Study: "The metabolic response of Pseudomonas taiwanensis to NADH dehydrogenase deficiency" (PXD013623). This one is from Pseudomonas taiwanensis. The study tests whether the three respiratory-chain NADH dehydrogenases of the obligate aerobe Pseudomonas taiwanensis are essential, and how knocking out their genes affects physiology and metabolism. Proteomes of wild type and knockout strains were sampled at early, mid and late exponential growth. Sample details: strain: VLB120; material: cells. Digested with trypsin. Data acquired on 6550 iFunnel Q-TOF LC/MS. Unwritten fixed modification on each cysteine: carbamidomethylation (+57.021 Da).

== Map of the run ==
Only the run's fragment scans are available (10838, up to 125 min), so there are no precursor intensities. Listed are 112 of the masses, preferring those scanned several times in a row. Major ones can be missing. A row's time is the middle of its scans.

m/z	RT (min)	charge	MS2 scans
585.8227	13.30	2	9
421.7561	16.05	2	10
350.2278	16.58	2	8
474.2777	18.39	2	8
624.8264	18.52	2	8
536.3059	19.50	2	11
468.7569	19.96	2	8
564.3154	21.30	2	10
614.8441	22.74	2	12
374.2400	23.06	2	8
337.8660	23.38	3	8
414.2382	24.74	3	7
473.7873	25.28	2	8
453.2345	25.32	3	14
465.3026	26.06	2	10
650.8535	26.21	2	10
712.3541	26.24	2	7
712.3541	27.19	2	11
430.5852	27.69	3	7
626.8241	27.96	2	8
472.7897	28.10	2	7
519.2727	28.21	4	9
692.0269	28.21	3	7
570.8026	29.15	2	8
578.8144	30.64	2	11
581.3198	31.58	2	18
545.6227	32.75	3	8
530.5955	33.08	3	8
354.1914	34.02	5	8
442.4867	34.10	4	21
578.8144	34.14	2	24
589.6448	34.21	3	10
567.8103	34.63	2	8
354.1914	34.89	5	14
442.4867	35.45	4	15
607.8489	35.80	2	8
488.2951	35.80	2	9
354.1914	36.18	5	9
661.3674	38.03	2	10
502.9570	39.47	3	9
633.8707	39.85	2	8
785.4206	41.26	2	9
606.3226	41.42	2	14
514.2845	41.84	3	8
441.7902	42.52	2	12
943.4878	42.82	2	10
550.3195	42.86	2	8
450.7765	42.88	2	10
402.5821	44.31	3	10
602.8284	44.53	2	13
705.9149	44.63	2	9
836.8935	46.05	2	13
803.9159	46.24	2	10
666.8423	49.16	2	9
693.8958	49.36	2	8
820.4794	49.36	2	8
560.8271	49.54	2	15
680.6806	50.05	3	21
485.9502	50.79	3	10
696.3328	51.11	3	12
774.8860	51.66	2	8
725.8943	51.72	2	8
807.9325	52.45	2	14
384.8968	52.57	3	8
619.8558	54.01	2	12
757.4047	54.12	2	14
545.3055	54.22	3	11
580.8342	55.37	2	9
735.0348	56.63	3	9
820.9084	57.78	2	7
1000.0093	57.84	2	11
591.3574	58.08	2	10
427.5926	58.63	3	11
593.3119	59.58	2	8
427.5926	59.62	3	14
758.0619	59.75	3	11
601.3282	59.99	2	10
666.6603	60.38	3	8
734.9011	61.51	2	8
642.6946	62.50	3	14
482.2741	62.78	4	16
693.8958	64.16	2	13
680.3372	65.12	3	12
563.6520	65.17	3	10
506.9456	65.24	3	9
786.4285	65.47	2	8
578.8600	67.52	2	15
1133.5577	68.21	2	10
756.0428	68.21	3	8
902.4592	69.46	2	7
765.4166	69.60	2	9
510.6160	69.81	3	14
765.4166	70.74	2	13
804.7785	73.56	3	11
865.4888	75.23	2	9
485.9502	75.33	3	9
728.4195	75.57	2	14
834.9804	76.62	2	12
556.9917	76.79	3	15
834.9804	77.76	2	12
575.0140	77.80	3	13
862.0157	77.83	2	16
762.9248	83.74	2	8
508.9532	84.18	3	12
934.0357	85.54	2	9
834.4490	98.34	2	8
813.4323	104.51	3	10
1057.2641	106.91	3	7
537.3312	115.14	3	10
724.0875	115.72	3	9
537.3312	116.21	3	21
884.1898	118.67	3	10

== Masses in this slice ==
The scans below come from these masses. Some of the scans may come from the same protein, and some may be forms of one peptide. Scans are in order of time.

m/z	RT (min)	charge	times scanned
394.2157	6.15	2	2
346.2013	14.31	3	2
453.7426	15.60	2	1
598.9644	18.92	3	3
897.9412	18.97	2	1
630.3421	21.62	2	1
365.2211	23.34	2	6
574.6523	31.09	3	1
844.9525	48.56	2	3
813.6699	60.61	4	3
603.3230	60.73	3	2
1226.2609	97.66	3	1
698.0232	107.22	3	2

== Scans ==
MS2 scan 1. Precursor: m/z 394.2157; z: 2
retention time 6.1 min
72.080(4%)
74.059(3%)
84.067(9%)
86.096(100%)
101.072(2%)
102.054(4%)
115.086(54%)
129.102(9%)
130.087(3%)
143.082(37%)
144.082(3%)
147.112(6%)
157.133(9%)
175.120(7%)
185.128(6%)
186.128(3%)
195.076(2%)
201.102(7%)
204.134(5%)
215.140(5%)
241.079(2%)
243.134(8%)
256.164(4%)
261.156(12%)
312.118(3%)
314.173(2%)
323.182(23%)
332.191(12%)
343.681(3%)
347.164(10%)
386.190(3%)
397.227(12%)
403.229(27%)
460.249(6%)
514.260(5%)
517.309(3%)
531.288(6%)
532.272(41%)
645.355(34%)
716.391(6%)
Peaks accounted for: y1+ = 147.112; y2+ = 204.134; y3+ = 261.156; y4+ = 332.191; y5+ = 403.229; y6+ = 532.272; y7+ = 645.355; y7++ = 323.182; y8+ = 716.391; b2+ = 143.082; b3+ = 256.164; y1-H2O+ = 129.102; y1-NH3+ = 130.087; y6-H2O+ = 514.260; y7-H2O++ = 314.173; a2+ = 115.086; int AI-CO = 157.133; int AI = 185.128; int IE-CO = 215.140; int IE = 243.134; immonium L/I = 86.096; immonium E = 102.054
Best candidate: AAIEAAGGK
Confidence: near certain, 99%
Lower-ranked matches: none found

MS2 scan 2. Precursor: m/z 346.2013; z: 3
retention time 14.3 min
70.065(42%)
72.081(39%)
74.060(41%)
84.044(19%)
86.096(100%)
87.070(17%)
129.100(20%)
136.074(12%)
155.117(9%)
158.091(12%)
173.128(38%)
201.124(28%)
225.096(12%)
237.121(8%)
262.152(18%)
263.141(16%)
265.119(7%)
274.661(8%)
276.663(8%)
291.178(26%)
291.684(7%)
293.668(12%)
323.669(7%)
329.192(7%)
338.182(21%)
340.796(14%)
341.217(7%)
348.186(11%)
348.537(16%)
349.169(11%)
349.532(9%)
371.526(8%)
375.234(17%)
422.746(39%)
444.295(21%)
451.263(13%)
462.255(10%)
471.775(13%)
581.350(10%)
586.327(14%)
Peaks accounted for: y2+ = 262.152; y3+ = 375.234; y5+ = 586.327; y5++ = 293.668; y8++ = 462.255; b2+ = 201.124; b3+ = 338.182; b4+ = 451.263; b5++ = 274.661; y1-NH3+ = 158.091; a2+ = 173.128; int SH = 225.096; immonium P = 70.065; immonium L/I = 86.096
Best candidate: LSHLPNLSR
Confidence: near certain, 99%
Lower-ranked matches: none found

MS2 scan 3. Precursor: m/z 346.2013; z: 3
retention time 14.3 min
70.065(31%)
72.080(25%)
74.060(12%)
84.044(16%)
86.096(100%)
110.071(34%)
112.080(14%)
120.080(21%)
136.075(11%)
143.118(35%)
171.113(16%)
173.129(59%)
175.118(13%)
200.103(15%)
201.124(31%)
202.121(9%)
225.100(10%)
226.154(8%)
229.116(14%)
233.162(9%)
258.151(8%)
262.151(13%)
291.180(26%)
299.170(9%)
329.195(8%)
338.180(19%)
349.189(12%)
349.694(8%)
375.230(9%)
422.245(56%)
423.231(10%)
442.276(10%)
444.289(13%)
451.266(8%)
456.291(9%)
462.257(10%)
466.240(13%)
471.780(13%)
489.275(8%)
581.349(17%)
Same precursor as scan 2 and at about the same time. The peaks in common include scan 2's b2+, b3+, b4+, y2+, y3+ and y8++.
Peaks accounted for: y1+ = 175.118; y2+ = 262.151; y3+ = 375.230; y4+ = 489.275; y8++ = 462.257; b2+ = 201.124; b3+ = 338.180; b4+ = 451.266; b8-NH3++ = 423.231; a2+ = 173.129; immonium P = 70.065; immonium L/I = 86.096; immonium H = 110.071
Best candidate: LSHLPNLSR
Confidence: near certain, 99%
Lower-ranked matches: none found

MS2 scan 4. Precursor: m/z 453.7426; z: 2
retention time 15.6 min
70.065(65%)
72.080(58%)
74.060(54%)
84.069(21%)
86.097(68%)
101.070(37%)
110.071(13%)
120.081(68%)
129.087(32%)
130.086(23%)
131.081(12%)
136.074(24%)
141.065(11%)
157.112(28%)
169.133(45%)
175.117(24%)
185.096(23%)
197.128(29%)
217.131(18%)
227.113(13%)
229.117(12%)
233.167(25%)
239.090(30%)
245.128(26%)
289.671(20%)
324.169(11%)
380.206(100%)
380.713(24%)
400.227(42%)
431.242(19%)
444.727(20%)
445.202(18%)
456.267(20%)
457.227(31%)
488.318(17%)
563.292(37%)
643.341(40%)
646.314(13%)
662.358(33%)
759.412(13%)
Peaks accounted for: y1+ = 175.117; y3+ = 400.227; y4+ = 563.292; y5+ = 662.358; y6+ = 759.412; y6++ = 380.206; b2+ = 245.128; b2-H2O+ = 227.113; a2+ = 217.131; int PV-CO = 169.133; int PV = 197.128; immonium P = 70.065; immonium V = 72.080; immonium Q = 101.070; immonium F = 120.081; immonium Y = 136.074
Best candidate: FPVYPQR
Confidence: near certain, 99%
Lower-ranked matches: none found

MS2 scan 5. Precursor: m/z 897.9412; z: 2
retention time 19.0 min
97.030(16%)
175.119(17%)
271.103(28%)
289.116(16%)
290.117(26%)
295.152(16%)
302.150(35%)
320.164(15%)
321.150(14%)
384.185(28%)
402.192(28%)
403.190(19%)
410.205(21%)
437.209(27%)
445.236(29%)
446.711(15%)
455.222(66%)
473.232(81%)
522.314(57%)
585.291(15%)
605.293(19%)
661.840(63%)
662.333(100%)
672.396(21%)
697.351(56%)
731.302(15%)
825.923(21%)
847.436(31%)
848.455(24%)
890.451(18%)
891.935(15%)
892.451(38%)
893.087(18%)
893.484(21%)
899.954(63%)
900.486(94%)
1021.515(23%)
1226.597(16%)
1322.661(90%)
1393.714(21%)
Peaks accounted for: y1+ = 175.119; y4+ = 522.314; y9+ = 1021.515; y12+ = 1322.661; y12++ = 661.840; y13+ = 1393.714; y13++ = 697.351; y16++ = 825.923; b4+ = 289.116; b5+ = 402.192; b6+ = 473.232; y2-NH3+ = 295.152; b4-H2O+ = 271.103; b5-H2O+ = 384.185; b6-H2O+ = 455.222; int PGF = 302.150
Best candidate: SGGSIAPGFEGGQQPLHR
Confidence: very likely, 90%
Lower-ranked matches: none found

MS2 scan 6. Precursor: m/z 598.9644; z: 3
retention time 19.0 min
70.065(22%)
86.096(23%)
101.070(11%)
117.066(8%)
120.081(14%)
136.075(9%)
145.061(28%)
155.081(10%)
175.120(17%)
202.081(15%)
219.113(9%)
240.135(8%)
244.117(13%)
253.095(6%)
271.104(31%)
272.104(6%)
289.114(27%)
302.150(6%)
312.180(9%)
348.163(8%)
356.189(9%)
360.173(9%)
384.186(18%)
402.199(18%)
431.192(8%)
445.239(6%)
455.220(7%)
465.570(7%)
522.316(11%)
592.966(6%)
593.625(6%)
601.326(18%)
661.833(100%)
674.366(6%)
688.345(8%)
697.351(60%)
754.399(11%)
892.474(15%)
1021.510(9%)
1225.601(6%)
Same neutral mass as scan 5, at another charge and at about the same time. Recurring here: that scan's b4+, b5+, y1+, y4+, y9+, y12++ and y13++.
Peaks accounted for: y1+ = 175.120; y2+ = 312.180; y4+ = 522.316; y8+ = 892.474; y9+ = 1021.510; y11+ = 1225.601; y12++ = 661.833; y13++ = 697.351; b2+ = 145.061; b3+ = 202.081; b4+ = 289.114; b5+ = 402.199; y13-H2O++ = 688.345; b4-H2O+ = 271.104; b5-H2O+ = 384.186; b6-H2O+ = 455.220; a2+ = 117.066; parent-H2O+++ = 592.966; int PG = 155.081; int PGF = 302.150; int PGFE = 431.192; immonium P = 70.065; immonium L/I = 86.096; immonium Q = 101.070; immonium F = 120.081
Best candidate: SGGSIAPGFEGGQQPLHR
Confidence: near certain, 99%
Lower-ranked matches: none found

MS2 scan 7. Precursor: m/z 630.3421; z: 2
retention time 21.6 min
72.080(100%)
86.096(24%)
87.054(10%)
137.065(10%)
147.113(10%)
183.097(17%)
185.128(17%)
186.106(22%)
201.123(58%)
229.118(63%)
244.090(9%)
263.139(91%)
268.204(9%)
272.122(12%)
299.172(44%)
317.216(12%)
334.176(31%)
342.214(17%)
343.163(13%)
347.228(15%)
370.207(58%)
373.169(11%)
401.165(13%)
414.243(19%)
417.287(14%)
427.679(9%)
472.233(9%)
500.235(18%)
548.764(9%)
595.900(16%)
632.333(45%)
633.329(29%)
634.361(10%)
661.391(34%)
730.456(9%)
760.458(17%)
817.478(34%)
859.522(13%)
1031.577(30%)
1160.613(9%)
Peaks accounted for: y1+ = 147.113; y3+ = 347.228; y6+ = 661.391; y7+ = 760.458; y8+ = 859.522; y10+ = 1031.577; y11+ = 1160.613; b2+ = 229.118; b4+ = 401.165; b5+ = 500.235; a2+ = 201.123; a4+ = 373.169; int GDV = 272.122; immonium V = 72.080; immonium L/I = 86.096
Best candidate: VEGDVVSVQSLK
Confidence: near certain, 99%
Lower-ranked matches: none found

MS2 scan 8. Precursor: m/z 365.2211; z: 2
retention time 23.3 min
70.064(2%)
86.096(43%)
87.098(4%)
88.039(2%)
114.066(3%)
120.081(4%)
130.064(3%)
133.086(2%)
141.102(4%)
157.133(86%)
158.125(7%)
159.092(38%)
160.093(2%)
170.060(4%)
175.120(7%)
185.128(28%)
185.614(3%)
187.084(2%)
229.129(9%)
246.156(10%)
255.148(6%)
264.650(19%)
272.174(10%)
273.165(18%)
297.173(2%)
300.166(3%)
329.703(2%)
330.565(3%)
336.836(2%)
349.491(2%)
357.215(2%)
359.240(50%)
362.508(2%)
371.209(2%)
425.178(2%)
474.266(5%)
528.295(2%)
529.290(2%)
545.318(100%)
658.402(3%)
Peaks accounted for: no assignments
Best candidate: no reliable match

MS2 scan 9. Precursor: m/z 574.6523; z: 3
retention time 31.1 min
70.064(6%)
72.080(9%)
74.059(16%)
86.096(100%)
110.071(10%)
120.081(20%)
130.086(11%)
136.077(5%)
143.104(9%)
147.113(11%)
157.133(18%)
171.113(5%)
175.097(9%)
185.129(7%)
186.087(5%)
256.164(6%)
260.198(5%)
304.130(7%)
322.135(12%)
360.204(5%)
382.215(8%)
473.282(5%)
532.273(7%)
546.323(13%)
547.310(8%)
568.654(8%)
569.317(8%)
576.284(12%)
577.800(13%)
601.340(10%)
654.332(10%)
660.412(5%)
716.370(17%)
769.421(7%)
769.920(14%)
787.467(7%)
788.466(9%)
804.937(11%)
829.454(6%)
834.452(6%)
Peaks accounted for: y1+ = 147.113; y1++ = 74.059; y2+ = 260.198; y5+ = 546.323; y8+ = 787.467; y15++ = 769.421; y16++ = 804.937; b2+ = 185.129; b3+ = 256.164; b7++ = 382.215; b8+ = 834.452; b11++ = 532.273; y1-NH3+ = 130.086; a2+ = 157.133; parent-H2O+++ = 568.654; immonium L/I = 86.096; immonium H = 110.071
Best candidate: LAALHEQATGALSQALK
Confidence: near certain, 99%
Lower-ranked matches: none found

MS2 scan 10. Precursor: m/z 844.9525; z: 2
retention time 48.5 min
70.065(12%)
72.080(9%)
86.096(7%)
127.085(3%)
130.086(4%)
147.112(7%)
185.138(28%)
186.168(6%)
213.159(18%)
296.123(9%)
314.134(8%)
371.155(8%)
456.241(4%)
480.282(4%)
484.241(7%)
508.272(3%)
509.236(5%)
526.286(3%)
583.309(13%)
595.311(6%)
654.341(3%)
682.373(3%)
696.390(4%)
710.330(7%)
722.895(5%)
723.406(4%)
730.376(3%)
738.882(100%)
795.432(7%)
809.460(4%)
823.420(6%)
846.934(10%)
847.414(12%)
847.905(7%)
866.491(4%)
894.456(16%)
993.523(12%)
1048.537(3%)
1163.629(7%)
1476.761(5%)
Peaks accounted for: y1+ = 147.112; y4+ = 480.282; y5+ = 595.311; y6+ = 710.330; y7+ = 823.420; y8+ = 894.456; y9+ = 993.523; y11+ = 1163.629; y14+ = 1476.761; y14++ = 738.882; y15++ = 795.432; b2+ = 213.159; b5+ = 526.286; b6+ = 583.309; b7+ = 696.390; b9+ = 866.491; y1-NH3+ = 130.086; y14-NH3++ = 730.376; b5-H2O+ = 508.272; int PSE-H2O = 296.123; int PSE = 314.134; int PSEG = 371.155; int PSEGI = 484.241; immonium P = 70.065; immonium V = 72.080; immonium L/I = 86.096
Best candidate: VLPSEGIVALDN(deam)GIYK
Confidence: near certain, 98%
Lower-ranked matches: none found

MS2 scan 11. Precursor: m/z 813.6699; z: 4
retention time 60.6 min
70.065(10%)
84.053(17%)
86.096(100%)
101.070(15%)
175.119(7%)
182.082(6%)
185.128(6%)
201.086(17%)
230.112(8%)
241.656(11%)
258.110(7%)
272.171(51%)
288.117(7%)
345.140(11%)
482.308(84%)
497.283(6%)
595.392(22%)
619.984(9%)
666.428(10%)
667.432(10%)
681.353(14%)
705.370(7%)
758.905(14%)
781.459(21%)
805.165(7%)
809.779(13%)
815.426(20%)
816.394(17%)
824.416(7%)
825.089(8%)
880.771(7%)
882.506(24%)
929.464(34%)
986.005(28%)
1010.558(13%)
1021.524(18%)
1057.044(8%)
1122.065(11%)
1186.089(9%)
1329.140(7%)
Peaks accounted for: y1+ = 175.119; y2+ = 272.171; y4+ = 482.308; y4++ = 241.656; y5+ = 595.392; y6+ = 666.428; y7+ = 781.459; y8+ = 882.506; y9+ = 1010.558; b2+ = 185.128; b14++ = 758.905; b17++ = 929.464; b17+++ = 619.984; b18++ = 986.005; b19++ = 1021.524; b19+++ = 681.353; b20++ = 1057.044; b23+++ = 824.416; b25++ = 1329.140; int AE = 201.086; int QT = 230.112; int EQ = 258.110; int TDA = 288.117; int QTD = 345.140; immonium P = 70.065; immonium L/I = 86.096; immonium Q = 101.070
Best candidate: LAEEEKPGAVHLELPEDIAAEQTDALPIPR
Confidence: very likely, 90%
Lower-ranked matches: none found

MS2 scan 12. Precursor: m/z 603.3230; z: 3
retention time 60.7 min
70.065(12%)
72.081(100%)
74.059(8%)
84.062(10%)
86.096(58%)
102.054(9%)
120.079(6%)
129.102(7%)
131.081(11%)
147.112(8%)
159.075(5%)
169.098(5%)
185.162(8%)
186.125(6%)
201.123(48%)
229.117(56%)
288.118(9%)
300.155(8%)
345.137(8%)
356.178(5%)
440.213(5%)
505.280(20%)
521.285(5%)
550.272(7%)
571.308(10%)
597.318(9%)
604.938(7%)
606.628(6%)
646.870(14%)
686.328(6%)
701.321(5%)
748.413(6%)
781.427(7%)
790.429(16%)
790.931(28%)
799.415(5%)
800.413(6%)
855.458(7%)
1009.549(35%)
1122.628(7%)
Peaks accounted for: y1+ = 147.112; y1++ = 74.059; y8++ = 505.280; y11++ = 646.870; y14++ = 790.429; b2+ = 229.117; b7+ = 686.328; b8+ = 799.415; b10+ = 1009.549; b11+ = 1122.628; y1-H2O+ = 129.102; y14-H2O++ = 781.427; a2+ = 201.123; parent-H2O+++ = 597.318; int SA-CO = 131.081; int SA = 159.075; int ESA = 288.118; int EGL = 300.155; int SAEG = 345.137; immonium P = 70.065; immonium V = 72.081; immonium L/I = 86.096; immonium E = 102.054; y14++ 13C = 790.931
Best candidate: VESAEGLLPLLEHCIK
Confidence: very likely, 90%
Lower-ranked matches: none found

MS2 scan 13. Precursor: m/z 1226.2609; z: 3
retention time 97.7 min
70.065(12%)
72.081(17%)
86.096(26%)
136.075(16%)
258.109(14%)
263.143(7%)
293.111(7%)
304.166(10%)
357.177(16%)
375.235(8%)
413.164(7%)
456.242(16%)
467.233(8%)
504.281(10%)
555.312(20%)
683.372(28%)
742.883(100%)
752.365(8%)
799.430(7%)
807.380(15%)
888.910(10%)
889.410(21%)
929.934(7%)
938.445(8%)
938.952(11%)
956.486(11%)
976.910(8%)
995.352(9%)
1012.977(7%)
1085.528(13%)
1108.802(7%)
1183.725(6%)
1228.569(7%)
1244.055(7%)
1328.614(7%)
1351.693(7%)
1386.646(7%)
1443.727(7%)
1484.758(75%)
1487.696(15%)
Peaks accounted for: y3+ = 375.235; y4+ = 504.281; y13+ = 1484.758; y13++ = 742.883; y14++ = 799.430; b3+ = 258.109; b4+ = 357.177; b5+ = 456.242; b6+ = 555.312; b7+ = 683.372; b9+ = 956.486; b10+ = 1085.528; b12+ = 1328.614; int EY = 293.111; int VFG = 304.166; int PGEE = 413.164; immonium P = 70.065; immonium V = 72.081; immonium L/I = 86.096; immonium Y = 136.075
Best candidate: AADVVVQCLENEGVEYVFGIPGEENLDLLESLR
Confidence: very likely, 90%
Lower-ranked matches: none found

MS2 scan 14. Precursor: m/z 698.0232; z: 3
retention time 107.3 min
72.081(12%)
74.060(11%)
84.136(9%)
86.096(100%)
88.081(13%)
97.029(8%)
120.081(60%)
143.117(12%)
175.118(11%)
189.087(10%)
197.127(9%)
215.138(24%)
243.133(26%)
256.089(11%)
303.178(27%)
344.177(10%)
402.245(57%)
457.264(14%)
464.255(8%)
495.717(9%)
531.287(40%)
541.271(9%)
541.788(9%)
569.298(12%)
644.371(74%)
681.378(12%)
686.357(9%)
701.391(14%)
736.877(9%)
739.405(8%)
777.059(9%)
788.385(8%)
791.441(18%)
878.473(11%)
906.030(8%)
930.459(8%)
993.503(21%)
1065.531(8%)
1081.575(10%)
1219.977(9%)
Peaks accounted for: y1+ = 175.118; y3+ = 303.178; y4+ = 402.245; y5+ = 531.287; y6+ = 644.371; y7+ = 791.441; y8+ = 878.473; y9+ = 993.503; b2+ = 243.133; b4+ = 457.264; b6-H2O+ = 681.378; b10-H2O+ = 1081.575; a2+ = 215.138; immonium V = 72.081; immonium T = 74.060; immonium L/I = 86.096; immonium F = 120.081
Best candidate: ELLTEILDTADSFLEVGAR
Confidence: near certain, 99%
Lower-ranked matches: none found

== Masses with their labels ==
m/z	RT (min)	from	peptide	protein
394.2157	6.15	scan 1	AAIEAAGGK	rplO
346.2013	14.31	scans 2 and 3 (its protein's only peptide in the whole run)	LSHLPNLSR	lepB (rests on one peptide)
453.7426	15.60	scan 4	FPVYPQR	Acetolactate synthase large subunit (A0A7L9GC05)
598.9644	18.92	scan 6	SGGSIAPGFEGGQQPLHR	rplO
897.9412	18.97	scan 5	SGGSIAPGFEGGQQPLHR	rplO
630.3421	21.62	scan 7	VEGDVVSVQSLK	rplO
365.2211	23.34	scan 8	unknown	-
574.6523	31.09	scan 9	LAALHEQATGALSQALK	amn
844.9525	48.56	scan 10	VLPSEGIVALDN(deam)GIYK	Acetolactate synthase large subunit (A0A7L9GC05)
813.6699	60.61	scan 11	LAEEEKPGAVHLELPEDIAAEQTDALPIPR	Acetolactate synthase large subunit (A0A7L9GC05)
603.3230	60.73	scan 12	VESAEGLLPLLEHCIK	Acetolactate synthase large subunit (A0A7L9GC05)
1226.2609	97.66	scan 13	AADVVVQCLENEGVEYVFGIPGEENLDLLESLR	Acetolactate synthase large subunit (A0A7L9GC05)
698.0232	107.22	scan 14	ELLTEILDTADSFLEVGAR	pyrB

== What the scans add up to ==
- Scans 1, 5, 6 and 7: 3 peptides of Large ribosomal subunit protein uL15 (rplO, A0ABR6VDF8). These scans cover residues 42-59, 85-96 and 133-141 of its 144 residues.
- Scans 4, 10, 11, 12 and 13: 5 peptides of Acetolactate synthase large subunit (ICN73_19085, A0A7L9GC05). These scans cover residues 4-36, 145-174, 355-361, 369-384 and 501-516 of its 547 residues.